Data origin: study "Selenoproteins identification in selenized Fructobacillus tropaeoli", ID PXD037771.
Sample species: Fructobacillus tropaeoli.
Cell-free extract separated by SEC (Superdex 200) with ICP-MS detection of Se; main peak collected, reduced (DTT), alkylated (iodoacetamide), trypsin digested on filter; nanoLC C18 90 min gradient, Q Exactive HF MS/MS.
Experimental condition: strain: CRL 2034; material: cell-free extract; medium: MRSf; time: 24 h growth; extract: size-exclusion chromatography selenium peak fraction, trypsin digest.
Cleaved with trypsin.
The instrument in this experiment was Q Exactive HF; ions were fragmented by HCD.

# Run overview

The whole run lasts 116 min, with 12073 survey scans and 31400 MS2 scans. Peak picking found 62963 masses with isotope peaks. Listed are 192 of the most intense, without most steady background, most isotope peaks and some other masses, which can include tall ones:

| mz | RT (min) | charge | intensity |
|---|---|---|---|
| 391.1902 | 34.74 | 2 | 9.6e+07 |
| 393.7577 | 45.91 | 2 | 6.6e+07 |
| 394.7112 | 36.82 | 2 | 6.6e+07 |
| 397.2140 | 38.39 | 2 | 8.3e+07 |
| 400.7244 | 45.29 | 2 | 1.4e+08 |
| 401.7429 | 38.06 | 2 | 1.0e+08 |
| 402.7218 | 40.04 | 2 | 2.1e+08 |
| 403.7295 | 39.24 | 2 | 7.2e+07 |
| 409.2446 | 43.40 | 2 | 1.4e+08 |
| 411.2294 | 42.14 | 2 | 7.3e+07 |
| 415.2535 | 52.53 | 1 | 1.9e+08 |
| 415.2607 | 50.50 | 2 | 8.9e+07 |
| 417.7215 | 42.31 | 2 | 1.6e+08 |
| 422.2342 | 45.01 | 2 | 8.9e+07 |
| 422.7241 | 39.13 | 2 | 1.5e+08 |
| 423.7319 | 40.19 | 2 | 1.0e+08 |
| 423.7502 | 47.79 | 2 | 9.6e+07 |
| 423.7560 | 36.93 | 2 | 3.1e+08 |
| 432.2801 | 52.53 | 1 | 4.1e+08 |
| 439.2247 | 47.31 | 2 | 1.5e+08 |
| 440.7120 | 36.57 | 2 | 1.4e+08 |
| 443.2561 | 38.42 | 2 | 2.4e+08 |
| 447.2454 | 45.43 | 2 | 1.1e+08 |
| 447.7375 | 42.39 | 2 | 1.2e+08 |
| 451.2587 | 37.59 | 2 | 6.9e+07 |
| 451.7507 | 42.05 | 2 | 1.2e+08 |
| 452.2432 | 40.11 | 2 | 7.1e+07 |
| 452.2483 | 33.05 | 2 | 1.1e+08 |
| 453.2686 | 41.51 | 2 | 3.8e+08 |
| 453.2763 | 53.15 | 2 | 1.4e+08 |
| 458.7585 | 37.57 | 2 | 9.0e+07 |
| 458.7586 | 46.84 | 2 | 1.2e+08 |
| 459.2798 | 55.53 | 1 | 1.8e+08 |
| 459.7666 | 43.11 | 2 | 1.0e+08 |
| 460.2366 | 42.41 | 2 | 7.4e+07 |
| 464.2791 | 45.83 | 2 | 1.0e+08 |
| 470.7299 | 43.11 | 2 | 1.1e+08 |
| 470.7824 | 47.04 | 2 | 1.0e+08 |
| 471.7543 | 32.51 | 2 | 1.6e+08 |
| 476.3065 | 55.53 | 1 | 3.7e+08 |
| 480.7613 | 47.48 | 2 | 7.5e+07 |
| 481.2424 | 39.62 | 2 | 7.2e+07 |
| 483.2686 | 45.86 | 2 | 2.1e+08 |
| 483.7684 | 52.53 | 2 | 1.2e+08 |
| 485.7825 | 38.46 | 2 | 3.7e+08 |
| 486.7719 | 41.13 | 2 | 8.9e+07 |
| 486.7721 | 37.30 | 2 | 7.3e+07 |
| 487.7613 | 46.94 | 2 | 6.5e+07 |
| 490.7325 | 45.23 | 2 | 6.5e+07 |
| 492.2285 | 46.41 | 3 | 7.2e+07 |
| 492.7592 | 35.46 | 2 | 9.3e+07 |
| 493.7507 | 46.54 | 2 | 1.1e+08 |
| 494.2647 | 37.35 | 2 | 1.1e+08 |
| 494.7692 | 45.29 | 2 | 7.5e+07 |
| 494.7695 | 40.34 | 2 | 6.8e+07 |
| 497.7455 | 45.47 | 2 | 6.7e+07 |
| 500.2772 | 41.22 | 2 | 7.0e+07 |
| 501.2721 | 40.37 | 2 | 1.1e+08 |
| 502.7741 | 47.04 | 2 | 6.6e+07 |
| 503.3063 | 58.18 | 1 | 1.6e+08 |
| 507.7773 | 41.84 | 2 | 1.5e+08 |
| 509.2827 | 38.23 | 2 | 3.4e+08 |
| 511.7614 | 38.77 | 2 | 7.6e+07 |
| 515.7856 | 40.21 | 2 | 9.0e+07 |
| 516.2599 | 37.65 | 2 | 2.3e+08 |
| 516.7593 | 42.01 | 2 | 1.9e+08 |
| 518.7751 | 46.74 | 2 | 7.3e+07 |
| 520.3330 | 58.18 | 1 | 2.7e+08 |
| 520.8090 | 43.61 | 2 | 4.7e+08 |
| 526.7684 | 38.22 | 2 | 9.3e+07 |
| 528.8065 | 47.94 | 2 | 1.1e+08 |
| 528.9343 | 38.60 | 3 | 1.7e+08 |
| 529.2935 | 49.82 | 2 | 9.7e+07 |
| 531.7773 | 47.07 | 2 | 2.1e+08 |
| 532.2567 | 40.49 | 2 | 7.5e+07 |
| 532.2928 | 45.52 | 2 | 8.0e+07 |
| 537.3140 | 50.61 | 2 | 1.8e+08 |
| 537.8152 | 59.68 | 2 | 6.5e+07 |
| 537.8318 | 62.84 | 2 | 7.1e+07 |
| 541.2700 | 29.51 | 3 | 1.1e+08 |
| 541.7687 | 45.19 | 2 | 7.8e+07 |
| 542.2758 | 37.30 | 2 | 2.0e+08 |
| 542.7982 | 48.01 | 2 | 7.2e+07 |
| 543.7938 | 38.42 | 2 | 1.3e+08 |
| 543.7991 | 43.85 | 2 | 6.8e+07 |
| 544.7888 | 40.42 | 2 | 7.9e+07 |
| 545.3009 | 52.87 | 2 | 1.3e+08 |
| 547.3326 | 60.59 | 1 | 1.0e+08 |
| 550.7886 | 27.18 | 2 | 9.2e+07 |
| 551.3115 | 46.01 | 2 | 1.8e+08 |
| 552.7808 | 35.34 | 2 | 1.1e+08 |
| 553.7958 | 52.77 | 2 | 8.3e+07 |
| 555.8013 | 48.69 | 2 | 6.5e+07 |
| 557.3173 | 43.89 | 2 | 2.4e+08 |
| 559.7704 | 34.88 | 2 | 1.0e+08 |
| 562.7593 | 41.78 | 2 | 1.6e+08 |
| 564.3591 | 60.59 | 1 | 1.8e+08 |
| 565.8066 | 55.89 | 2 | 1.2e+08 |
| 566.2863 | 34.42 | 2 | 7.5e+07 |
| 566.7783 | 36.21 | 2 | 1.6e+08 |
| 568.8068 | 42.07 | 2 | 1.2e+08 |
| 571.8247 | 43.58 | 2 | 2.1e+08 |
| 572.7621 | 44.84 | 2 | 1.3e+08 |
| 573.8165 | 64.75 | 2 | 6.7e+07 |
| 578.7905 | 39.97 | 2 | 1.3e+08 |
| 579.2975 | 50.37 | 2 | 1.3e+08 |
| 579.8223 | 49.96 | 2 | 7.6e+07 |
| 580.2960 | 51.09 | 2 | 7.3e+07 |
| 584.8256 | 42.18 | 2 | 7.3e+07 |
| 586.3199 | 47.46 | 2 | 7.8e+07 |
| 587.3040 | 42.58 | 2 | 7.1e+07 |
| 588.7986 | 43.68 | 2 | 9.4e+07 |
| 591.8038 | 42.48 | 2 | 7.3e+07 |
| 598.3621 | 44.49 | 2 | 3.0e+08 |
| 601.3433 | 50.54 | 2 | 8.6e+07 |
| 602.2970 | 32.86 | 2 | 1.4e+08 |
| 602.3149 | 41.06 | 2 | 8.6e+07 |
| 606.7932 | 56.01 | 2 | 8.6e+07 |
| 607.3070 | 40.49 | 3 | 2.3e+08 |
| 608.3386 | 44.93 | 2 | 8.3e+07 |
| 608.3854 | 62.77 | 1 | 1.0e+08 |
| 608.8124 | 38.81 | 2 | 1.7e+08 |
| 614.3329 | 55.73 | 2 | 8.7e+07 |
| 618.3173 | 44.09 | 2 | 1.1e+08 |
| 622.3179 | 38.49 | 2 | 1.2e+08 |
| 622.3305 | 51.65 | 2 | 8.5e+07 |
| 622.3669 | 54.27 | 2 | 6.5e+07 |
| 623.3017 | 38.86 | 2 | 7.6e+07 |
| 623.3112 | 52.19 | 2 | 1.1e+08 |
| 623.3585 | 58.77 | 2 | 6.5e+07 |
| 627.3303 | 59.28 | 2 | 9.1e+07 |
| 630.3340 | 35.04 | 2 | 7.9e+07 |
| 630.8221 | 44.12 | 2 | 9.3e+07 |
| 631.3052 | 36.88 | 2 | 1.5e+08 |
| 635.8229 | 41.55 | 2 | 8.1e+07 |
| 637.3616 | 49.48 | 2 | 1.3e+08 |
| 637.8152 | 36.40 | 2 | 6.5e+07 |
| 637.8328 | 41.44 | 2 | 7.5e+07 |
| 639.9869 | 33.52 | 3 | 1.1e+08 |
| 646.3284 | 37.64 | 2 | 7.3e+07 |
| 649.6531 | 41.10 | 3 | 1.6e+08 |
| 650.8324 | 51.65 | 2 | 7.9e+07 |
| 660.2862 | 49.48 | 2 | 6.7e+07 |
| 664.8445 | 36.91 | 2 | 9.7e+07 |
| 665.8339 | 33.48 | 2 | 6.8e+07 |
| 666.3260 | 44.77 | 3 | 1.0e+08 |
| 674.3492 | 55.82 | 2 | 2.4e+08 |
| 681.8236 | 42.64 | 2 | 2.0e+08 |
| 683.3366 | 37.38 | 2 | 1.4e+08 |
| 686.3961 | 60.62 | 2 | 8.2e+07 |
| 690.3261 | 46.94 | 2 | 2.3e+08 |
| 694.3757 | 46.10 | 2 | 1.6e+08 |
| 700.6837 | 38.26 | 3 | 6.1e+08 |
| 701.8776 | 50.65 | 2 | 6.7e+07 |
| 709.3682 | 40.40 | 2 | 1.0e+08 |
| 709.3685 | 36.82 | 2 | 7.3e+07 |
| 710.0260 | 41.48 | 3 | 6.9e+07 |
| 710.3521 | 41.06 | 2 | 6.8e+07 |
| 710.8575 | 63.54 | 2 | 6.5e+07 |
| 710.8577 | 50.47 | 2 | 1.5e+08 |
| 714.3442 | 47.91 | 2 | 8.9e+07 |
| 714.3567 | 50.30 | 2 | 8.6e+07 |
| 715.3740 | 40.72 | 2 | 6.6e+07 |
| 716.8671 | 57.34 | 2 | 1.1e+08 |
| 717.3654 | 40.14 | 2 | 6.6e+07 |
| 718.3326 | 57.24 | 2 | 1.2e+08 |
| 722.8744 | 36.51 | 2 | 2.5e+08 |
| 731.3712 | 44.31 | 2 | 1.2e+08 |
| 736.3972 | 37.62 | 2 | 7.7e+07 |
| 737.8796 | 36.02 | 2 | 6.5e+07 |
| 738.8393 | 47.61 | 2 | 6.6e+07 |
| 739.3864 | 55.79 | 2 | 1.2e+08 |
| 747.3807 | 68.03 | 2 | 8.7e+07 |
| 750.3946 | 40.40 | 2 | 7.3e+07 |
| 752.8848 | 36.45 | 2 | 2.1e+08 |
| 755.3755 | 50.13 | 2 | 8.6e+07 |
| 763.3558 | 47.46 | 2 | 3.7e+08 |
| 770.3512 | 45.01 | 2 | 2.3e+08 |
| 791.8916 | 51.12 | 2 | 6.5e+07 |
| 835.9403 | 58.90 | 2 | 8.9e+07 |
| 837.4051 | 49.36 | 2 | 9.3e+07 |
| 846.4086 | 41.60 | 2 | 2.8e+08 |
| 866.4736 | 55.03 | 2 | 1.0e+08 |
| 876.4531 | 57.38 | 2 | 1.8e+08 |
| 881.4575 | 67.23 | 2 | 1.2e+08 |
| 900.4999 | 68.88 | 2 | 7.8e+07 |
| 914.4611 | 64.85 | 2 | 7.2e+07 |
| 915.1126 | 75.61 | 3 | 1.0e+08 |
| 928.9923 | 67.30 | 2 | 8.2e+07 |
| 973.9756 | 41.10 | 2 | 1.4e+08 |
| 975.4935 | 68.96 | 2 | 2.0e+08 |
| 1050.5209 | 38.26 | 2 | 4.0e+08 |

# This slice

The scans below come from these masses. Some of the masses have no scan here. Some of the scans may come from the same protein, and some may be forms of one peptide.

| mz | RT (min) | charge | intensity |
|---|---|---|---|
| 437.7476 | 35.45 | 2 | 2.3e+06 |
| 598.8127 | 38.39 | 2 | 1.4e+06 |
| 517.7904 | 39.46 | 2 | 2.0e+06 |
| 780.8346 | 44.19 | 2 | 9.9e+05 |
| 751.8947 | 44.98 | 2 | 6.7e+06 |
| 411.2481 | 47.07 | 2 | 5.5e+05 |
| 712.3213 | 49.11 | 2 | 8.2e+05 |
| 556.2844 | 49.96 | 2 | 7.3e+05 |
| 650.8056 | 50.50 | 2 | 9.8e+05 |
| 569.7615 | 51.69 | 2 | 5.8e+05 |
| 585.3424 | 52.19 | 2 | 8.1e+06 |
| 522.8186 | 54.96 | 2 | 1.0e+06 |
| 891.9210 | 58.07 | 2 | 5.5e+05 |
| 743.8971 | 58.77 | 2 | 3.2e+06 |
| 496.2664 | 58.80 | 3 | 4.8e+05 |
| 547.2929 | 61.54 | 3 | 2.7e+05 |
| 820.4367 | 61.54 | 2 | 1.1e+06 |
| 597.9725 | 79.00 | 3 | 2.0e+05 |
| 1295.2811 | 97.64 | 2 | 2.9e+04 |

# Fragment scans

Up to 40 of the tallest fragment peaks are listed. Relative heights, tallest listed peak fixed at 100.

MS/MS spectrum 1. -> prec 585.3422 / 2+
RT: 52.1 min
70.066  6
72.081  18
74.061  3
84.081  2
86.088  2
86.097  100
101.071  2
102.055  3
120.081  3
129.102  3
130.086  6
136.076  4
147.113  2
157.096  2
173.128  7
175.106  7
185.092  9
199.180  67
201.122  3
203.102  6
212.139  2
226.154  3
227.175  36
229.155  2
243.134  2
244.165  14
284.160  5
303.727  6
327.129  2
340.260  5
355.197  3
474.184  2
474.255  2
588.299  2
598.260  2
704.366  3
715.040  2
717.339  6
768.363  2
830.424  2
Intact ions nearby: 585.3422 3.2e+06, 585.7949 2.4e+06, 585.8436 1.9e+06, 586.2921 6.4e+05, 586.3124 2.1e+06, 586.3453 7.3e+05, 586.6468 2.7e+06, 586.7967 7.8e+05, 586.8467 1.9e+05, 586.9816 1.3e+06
Fragment annotation:
- 147.113: y1+
- 244.165: y2+
- 474.255: y4+
- 588.299: y5+
- 717.339: y6+
- 830.424: y7+
- 227.175: b2+
- 340.260: b3+
- 129.102: y1-H2O+
- 130.086: y1-NH3+
- 226.154: y2-H2O+
- 355.197: y3-H2O+
- 199.180: a2+
- 243.134: internal-LE
- 474.184: internal-ENTE
- 70.066: imm(P)
- 74.061: imm(T)
- 84.081: imm(K-NH3)
- 86.097: imm(L/I)
- 102.055: imm(E)
Putative peptide: LIILENTEPK
Reliability: near certain, 99%
From: MFS family (AraJ) (FTRO_0070360, A0A3F3H0V0)

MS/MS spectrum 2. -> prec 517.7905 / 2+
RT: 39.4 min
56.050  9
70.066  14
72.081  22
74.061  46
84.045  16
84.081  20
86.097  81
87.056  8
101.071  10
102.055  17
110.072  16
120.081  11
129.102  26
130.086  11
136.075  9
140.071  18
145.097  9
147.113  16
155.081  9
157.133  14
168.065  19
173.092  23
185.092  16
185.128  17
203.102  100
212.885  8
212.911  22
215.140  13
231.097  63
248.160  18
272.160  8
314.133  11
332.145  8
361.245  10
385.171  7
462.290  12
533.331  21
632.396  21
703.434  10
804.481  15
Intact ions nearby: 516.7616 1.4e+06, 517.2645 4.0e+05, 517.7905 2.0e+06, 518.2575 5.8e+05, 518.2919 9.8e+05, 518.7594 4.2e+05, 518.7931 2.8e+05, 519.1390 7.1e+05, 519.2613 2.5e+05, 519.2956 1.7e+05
Fragment annotation:
- 147.113: y1+
- 248.160: y2+
- 361.245: y3+
- 462.290: y4+
- 533.331: y5+
- 632.396: y6+
- 703.434: y7+
- 804.481: y8+
- 231.097: b2+
- 332.145: b3+
- 129.102: y1-H2O+
- 130.086: y1-NH3+
- 314.133: b3-H2O+
- 385.171: b4-H2O+
- 74.061: a1+
- 203.102: a2+
- 145.097: internal-TA-CO
- 155.081: internal-TA-H2O
- 173.092: internal-TA
- 215.140: internal-TL
- 272.160: internal-TAV
- 72.081: imm(V)
- 84.045: imm(E-H2O)
- 84.081: imm(K-NH3)
- 86.097: imm(L/I)
- 102.055: imm(E)
Putative peptide: TETAVATLTK
Reliability: near certain, 99%
From: 5-methyltetrahydropteroyltriglutamate--homocysteine S-methyltransferase (FTRO_0041630, A0A3F3HF65)

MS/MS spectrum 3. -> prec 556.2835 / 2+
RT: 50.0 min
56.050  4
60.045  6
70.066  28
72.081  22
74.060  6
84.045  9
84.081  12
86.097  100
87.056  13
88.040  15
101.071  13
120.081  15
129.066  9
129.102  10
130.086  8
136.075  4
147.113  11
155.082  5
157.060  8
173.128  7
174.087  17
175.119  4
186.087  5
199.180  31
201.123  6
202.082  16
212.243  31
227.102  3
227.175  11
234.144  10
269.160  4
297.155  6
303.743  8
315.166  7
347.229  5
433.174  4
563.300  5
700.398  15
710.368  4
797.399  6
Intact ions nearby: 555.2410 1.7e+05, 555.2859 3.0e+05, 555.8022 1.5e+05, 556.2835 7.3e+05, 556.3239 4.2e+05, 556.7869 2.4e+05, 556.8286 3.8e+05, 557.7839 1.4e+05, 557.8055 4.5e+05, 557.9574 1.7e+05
Fragment annotation:
- 147.113: y1+
- 234.144: y2+
- 347.229: y3+
- 563.300: y5+
- 710.368: y6+
- 797.399: y7+
- 202.082: b2+
- 315.166: b3+
- 129.102: y1-H2O+
- 130.086: y1-NH3+
- 297.155: b3-H2O+
- 87.056: a1+
- 174.087: a2+
- 173.128: internal-SL-CO
- 201.123: internal-SL
- 60.045: imm(S)
- 84.045: imm(E-H2O)
- 84.081: imm(K-NH3)
- 86.097: imm(L/I)
- 120.081: imm(F)
Putative peptide: NSLSFSELSK
Reliability: near certain, 99%
From: MFS family (AraJ) (FTRO_0070360, A0A3F3H0V0)

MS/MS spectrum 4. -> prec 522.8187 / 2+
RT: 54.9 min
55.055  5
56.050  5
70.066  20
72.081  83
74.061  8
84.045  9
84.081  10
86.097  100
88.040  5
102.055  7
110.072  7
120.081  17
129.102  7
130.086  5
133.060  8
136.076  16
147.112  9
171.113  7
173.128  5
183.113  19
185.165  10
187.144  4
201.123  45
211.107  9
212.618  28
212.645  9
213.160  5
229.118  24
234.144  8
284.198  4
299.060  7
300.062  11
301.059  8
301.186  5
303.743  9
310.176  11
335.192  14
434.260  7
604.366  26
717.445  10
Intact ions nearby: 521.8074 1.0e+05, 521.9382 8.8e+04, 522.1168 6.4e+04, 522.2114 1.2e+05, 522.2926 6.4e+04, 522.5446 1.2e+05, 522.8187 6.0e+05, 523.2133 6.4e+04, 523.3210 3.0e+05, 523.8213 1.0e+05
Fragment annotation:
- 147.112: y1+
- 234.144: y2+
- 335.192: y3+
- 434.260: y4+
- 604.366: y6+
- 717.445: y7+
- 229.118: b2+
- 129.102: y1-H2O+
- 130.086: y1-NH3+
- 211.107: b2-H2O+
- 310.176: b3-H2O+
- 102.055: a1+
- 201.123: a2+
- 171.113: internal-LG
- 185.165: internal-VL-CO
- 213.160: internal-VL
- 284.198: internal-LGL
- 72.081: imm(V)
- 74.061: imm(T)
- 84.045: imm(E-H2O)
- 84.081: imm(K-NH3)
- 86.097: imm(L/I)
Putative peptide: EVVLGLVTSK
Reliability: near certain, 99%
From: 5-methyltetrahydropteroyltriglutamate--homocysteine S-methyltransferase (FTRO_0041630, A0A3F3HF65)

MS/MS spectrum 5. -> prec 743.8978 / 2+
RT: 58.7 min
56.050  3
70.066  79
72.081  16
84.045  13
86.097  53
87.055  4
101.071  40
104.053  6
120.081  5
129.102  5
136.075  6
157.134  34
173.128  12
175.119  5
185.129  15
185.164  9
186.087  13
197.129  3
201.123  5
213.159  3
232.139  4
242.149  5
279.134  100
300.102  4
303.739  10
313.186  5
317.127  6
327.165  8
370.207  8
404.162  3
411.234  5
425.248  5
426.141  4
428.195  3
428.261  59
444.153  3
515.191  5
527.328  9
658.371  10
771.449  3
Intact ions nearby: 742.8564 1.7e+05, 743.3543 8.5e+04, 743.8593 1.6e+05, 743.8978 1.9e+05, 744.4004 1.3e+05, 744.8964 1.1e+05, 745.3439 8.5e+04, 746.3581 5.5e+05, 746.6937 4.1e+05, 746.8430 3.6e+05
Fragment annotation:
- 175.119: y1+
- 232.139: y2+
- 428.261: y4+
- 527.328: y5+
- 658.371: y6+
- 771.449: y7+
- 185.129: b2+
- 313.186: b3+
- 370.207: b4+
- 411.234: y4-NH3+
- 157.134: a2+
- 186.087: internal-QG
- 197.129: internal-VP
- 242.149: internal-IQ
- 317.127: internal-QGM
- 404.162: internal-QGMS
- 70.066: imm(P)
- 72.081: imm(V)
- 84.045: imm(Q-NH3)
- 86.097: imm(L/I)
- 101.071: imm(Q)
- 104.053: imm(M)
Putative peptide: AIQGMSGALMVPVGR
Reliability: near certain, 99%
From: MFS family (AraJ) (FTRO_0070360, A0A3F3H0V0)

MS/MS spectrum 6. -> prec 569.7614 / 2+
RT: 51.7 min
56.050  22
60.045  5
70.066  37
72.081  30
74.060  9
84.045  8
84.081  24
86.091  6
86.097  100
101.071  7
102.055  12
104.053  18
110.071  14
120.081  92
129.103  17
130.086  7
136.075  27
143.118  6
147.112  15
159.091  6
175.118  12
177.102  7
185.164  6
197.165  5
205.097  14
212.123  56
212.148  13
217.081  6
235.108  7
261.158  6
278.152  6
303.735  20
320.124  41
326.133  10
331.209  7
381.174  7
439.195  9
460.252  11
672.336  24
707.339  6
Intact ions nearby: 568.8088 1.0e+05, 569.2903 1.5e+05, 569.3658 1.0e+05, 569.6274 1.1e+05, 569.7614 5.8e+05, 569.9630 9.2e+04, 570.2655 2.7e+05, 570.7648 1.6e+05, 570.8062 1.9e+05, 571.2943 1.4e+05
Fragment annotation:
- 175.118: y1+
- 331.209: y3+
- 460.252: y4+
- 672.336: y6+
- 205.097: b2+
- 320.124: b3+
- 177.102: a2+
- 70.066: imm(P)
- 72.081: imm(V)
- 84.045: imm(E-H2O)
- 102.055: imm(E)
- 120.081: imm(F)
Putative peptide: FGDFPDEVGR
Reliability: near certain, 99%
From: Transcription-repair-coupling factor (mfd, A0ABM9MTP8)

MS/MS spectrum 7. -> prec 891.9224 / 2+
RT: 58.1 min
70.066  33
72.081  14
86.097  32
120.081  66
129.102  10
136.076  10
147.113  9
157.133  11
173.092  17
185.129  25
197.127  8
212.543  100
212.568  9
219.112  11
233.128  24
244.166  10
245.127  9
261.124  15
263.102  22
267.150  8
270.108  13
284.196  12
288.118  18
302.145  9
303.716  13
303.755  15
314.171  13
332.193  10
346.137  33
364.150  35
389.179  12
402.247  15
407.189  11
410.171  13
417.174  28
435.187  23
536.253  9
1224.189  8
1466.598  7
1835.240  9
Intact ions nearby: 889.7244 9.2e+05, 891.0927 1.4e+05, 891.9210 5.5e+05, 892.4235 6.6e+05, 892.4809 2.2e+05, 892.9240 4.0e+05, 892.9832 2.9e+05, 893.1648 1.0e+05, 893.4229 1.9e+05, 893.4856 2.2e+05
Fragment annotation:
- 402.247: y3+
- 263.102: b2+
- 364.150: b3+
- 435.187: b4+
- 346.137: b3-H2O+
- 417.174: b4-H2O+
- 407.189: a4+
- 270.108: internal-DTA-H2O
- 288.118: internal-DTA
- 70.066: imm(P)
- 72.081: imm(V)
- 120.081: imm(F)
- 136.076: imm(Y)
Putative peptide: FDTAFPYPETPDQVR
Reliability: very likely, 90%
From: Transcription-repair-coupling factor (mfd, A0ABM9MTP8)

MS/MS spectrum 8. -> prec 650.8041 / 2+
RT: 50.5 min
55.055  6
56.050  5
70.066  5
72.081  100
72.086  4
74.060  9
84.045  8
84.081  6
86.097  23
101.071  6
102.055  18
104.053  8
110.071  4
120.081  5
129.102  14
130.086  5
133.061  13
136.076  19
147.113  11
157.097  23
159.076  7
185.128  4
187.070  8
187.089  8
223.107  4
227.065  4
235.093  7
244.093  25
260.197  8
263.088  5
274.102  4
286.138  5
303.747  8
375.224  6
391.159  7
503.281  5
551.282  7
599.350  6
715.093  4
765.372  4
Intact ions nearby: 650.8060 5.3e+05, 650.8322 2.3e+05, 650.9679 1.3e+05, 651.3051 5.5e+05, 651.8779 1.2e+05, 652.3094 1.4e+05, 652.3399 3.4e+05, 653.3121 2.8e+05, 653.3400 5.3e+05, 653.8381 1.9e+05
Fragment annotation:
- 147.113: y1+
- 260.197: y2+
- 375.224: y3+
- 503.281: y4+
- 765.372: y6+
- 157.097: b2+
- 286.138: b3+
- 130.086: y1-NH3+
- 129.102: a2+
- 159.076: internal-GE-CO
- 187.070: internal-GE
- 244.093: internal-QD
- 274.102: internal-GES
- 391.159: internal-DFQ
- 72.081: imm(V)
- 84.045: imm(E-H2O)
- 84.081: imm(K-NH3)
- 86.097: imm(L/I)
- 101.071: imm(Q)
- 102.055: imm(E)
- 120.081: imm(F)
- 136.076: imm(Y)
Putative peptide: VGESYDFQDLK
Reliability: near certain, 99%
From: Transcription-repair-coupling factor (mfd, A0ABM9MTP8)

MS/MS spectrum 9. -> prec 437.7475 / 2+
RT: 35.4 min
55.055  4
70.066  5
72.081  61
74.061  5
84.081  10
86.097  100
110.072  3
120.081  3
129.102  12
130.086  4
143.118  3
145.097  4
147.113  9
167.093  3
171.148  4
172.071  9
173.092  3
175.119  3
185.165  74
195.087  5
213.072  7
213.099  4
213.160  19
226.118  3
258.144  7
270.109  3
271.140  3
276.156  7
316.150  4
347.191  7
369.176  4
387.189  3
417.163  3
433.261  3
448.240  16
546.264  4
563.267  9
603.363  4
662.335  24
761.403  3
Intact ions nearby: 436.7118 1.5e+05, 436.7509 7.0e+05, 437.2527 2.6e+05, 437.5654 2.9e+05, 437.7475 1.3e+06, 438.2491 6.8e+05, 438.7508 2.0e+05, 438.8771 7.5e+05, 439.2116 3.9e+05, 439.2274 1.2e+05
Fragment annotation:
- 147.113: y1+
- 276.156: y2+
- 347.191: y3+
- 448.240: y4+
- 563.267: y5+
- 662.335: y6+
- 761.403: y7+
- 213.160: b2+
- 129.102: y1-H2O+
- 130.086: y1-NH3+
- 258.144: y2-H2O+
- 185.165: a2+
- 145.097: internal-TA-CO
- 173.092: internal-TA
- 316.150: internal-VDT
- 387.189: internal-VDTA
- 417.163: internal-DTAE
- 72.081: imm(V)
- 74.061: imm(T)
- 84.081: imm(K-NH3)
- 86.097: imm(L/I)
Putative peptide: LVVDTAEK
Reliability: near certain, 99%
From: 5-methyltetrahydropteroyltriglutamate--homocysteine S-methyltransferase (FTRO_0041630, A0A3F3HF65)

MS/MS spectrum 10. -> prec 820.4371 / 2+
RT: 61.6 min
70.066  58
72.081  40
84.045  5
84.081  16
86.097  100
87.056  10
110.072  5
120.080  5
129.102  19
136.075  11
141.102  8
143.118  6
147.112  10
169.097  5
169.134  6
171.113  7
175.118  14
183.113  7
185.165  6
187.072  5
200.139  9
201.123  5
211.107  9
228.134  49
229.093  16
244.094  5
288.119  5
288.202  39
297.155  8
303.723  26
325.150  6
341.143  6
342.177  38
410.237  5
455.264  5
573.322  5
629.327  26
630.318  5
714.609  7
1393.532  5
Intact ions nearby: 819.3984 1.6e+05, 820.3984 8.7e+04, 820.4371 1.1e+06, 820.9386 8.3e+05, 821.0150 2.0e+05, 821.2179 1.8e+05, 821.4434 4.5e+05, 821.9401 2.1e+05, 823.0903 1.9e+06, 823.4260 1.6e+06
Fragment annotation:
- 175.118: y1+
- 288.202: y2+
- 629.327: y5+
- 228.134: b2+
- 342.177: b3+
- 455.264: b4+
- 211.107: b2-NH3+
- 325.150: b3-NH3+
- 200.139: a2+
- 183.113: internal-LS-H2O
- 201.123: internal-LS
- 229.093: internal-NN
- 244.094: internal-EN
- 70.066: imm(P)
- 84.045: imm(E-H2O)
- 86.097: imm(L/I)
- 87.056: imm(N)
Putative peptide: INNLSLENLPEDLR
Reliability: very likely, 90%
From: 5-methyltetrahydropteroyltriglutamate--homocysteine S-methyltransferase (FTRO_0041630, A0A3F3HF65)

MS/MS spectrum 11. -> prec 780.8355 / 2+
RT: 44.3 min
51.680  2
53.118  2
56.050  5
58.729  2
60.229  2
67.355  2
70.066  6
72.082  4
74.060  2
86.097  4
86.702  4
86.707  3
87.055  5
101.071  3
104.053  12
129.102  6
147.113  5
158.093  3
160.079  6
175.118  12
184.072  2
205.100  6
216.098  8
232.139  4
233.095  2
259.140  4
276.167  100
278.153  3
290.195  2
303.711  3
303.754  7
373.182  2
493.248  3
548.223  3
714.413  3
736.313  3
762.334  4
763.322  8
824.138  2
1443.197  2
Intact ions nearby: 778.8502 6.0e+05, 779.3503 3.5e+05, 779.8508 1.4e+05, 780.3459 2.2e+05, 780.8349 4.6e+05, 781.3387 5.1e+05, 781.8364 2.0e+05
Fragment annotation:
- 147.113: y1+
- 278.153: y2+
- 493.248: y4+
- 233.095: b2+
- 129.102: y1-H2O+
- 205.100: a2+
- 74.060: imm(T)
- 87.055: imm(N)
- 101.071: imm(Q)
- 104.053: imm(M)
Putative peptide: MTNNSQMNFSQMK
Reliability: very likely, 90%
From: MFS family (AraJ) (FTRO_0070360, A0A3F3H0V0)

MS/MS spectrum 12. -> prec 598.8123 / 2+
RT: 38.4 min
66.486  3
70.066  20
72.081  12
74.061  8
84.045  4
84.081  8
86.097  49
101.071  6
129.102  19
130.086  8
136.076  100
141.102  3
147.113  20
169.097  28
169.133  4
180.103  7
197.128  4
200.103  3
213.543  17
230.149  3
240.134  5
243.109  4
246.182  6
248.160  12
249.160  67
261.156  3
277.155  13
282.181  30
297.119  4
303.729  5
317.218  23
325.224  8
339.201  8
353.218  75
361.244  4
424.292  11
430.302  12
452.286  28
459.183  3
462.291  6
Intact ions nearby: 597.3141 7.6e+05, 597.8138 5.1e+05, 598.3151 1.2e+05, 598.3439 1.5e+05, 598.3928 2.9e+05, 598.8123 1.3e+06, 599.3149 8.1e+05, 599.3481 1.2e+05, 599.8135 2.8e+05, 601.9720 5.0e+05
Fragment annotation:
- 147.113: y1+
- 248.160: y2+
- 361.244: y3+
- 462.291: y4+
- 277.155: b2+
- 129.102: y1-H2O+
- 130.086: y1-NH3+
- 230.149: y2-H2O+
- 249.160: a2+
- 459.183: internal-TNNE
- 74.061: imm(T)
- 84.045: imm(E-H2O)
- 84.081: imm(K-NH3)
- 86.097: imm(L/I)
- 136.076: imm(Y)
Putative peptide: YLTNNETITK
Reliability: near certain, 99%
From: Transcription-repair-coupling factor (mfd, A0ABM9MTP8)

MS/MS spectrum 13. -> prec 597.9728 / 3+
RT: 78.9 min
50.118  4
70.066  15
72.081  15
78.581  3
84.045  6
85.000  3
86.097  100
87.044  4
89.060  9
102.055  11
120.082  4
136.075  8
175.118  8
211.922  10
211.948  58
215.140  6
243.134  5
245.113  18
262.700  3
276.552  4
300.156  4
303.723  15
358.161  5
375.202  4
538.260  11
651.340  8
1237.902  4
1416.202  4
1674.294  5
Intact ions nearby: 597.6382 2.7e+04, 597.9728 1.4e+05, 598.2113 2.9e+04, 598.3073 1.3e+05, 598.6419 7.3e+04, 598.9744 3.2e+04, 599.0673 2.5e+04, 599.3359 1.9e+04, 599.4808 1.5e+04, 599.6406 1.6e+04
Fragment annotation:
- 175.118: y1+
- 375.202: y3+
- 538.260: y4+
- 651.340: y5+
- 243.134: b2+
- 358.161: b3+
- 215.140: a2+
- 300.156: internal-DIA
- 84.045: imm(E-H2O)
- 86.097: imm(L/I)
- 102.055: imm(E)
- 136.075: imm(Y)
Putative peptide: IEDIADELLELYAER
Reliability: very likely, 90%
From: Transcription-repair-coupling factor (mfd, A0ABM9MTP8)

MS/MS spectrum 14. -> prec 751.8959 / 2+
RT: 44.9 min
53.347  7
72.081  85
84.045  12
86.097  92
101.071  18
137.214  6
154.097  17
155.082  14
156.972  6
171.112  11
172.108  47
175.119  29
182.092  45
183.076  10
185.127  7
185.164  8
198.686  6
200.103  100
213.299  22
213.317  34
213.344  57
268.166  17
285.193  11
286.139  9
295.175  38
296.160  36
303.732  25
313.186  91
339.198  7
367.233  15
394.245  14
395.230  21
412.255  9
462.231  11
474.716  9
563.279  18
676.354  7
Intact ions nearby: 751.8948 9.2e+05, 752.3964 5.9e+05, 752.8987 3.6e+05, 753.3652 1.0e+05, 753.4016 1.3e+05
Fragment annotation:
- 175.119: y1+
- 185.127: b2+
- 313.186: b3+
- 295.175: b3-H2O+
- 296.160: b3-NH3+
- 285.193: a3+
- 72.081: imm(V)
- 84.045: imm(Q-NH3)
- 86.097: imm(L/I)
- 101.071: imm(Q)
Putative peptide: AIQGM(ox)SGALMVPVGR
Reliability: long shot, 30%
Lower-ranked matches: AIQGMSGALM(ox)VPVGR [long shot, 25%]
From: MFS family (AraJ) (FTRO_0070360, A0A3F3H0V0), if the peptide is right

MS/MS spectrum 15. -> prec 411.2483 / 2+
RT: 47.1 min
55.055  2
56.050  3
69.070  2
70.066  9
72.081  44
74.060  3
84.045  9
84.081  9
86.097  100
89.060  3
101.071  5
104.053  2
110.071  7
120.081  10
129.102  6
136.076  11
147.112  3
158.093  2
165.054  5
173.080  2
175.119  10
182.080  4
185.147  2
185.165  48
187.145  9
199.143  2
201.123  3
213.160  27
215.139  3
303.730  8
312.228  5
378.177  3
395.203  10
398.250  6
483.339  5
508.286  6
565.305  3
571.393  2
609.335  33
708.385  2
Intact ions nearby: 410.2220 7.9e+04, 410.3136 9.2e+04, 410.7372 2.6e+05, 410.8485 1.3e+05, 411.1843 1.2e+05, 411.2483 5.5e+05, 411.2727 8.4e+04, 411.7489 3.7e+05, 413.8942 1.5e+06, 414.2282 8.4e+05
Fragment annotation:
- 175.119: y1+
- 395.203: y3+
- 508.286: y4+
- 609.335: y5+
- 213.160: b2+
- 158.093: y1-NH3+
- 378.177: y3-NH3+
- 185.165: a2+
- 187.145: internal-TL-CO
- 201.123: internal-VT
- 215.139: internal-TL
- 72.081: imm(V)
- 74.060: imm(T)
- 86.097: imm(L/I)
- 136.076: imm(Y)
Putative peptide: LVTLGYR
Reliability: very likely, 95%
From: Transcription-repair-coupling factor (mfd, A0ABM9MTP8)

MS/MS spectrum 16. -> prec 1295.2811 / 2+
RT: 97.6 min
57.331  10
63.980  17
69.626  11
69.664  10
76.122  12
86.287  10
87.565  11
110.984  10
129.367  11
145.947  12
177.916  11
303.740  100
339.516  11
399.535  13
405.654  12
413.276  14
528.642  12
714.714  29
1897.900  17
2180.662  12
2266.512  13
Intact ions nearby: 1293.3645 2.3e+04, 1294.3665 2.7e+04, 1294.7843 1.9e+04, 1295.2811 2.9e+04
Fragment annotation: no assignments
Putative peptide: no confident match

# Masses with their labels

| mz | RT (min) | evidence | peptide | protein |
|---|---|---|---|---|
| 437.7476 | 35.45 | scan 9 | LVVDTAEK | 5-methyltetrahydropteroyltriglutamate--homocysteine S-methyltransferase (A0A3F3HF65) |
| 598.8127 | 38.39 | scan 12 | YLTNNETITK | mfd |
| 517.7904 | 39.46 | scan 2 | TETAVATLTK | 5-methyltetrahydropteroyltriglutamate--homocysteine S-methyltransferase (A0A3F3HF65) |
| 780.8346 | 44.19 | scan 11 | MTNNSQMNFSQMK | MFS family (AraJ) (A0A3F3H0V0) |
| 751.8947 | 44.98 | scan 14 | AIQGM(ox)SGALMVPVGR (only a guess) | MFS family (AraJ) (A0A3F3H0V0), if the peptide is right |
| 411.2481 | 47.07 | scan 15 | LVTLGYR | mfd |
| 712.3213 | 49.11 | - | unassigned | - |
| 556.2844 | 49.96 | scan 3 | NSLSFSELSK | MFS family (AraJ) (A0A3F3H0V0) |
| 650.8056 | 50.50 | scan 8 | VGESYDFQDLK | mfd |
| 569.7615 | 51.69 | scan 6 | FGDFPDEVGR | mfd |
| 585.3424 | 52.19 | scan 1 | LIILENTEPK | MFS family (AraJ) (A0A3F3H0V0) |
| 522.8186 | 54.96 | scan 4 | EVVLGLVTSK | 5-methyltetrahydropteroyltriglutamate--homocysteine S-methyltransferase (A0A3F3HF65) |
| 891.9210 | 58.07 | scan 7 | FDTAFPYPETPDQVR | mfd |
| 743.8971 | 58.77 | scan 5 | AIQGMSGALMVPVGR | MFS family (AraJ) (A0A3F3H0V0) |
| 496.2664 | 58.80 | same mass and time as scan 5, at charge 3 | AIQGMSGALMVPVGR | MFS family (AraJ) (A0A3F3H0V0) |
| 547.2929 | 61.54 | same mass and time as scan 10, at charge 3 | INNLSLENLPEDLR | 5-methyltetrahydropteroyltriglutamate--homocysteine S-methyltransferase (A0A3F3HF65) |
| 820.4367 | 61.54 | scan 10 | INNLSLENLPEDLR | 5-methyltetrahydropteroyltriglutamate--homocysteine S-methyltransferase (A0A3F3HF65) |
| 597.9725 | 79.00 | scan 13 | IEDIADELLELYAER | mfd |
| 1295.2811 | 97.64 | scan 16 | unassigned | - |

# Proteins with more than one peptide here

- Scans 1, 3, 5 and 11: 4 peptides of MFS family (AraJ) (FTRO_0070360, A0A3F3H0V0). These scans cover residues 1-13, 110-134 and 380-389 of its 462 residues. Scan 14 may belong here too.
- Scans 2, 4, 9 and 10: 4 peptides of 5-methyltetrahydropteroyltriglutamate--homocysteine S-methyltransferase (FTRO_0041630, A0A3F3HF65). These scans cover residues 2-11, 235-248, 307-316 and 370-377 of its 380 residues.
- Scans 6, 7, 8, 12, 13 and 15: 6 peptides of Transcription-repair-coupling factor (mfd, A0ABM9MTP8). These scans cover residues 6-15, 142-152, 155-161, 581-595, 613-627 and 1069-1078 of its 1179 residues.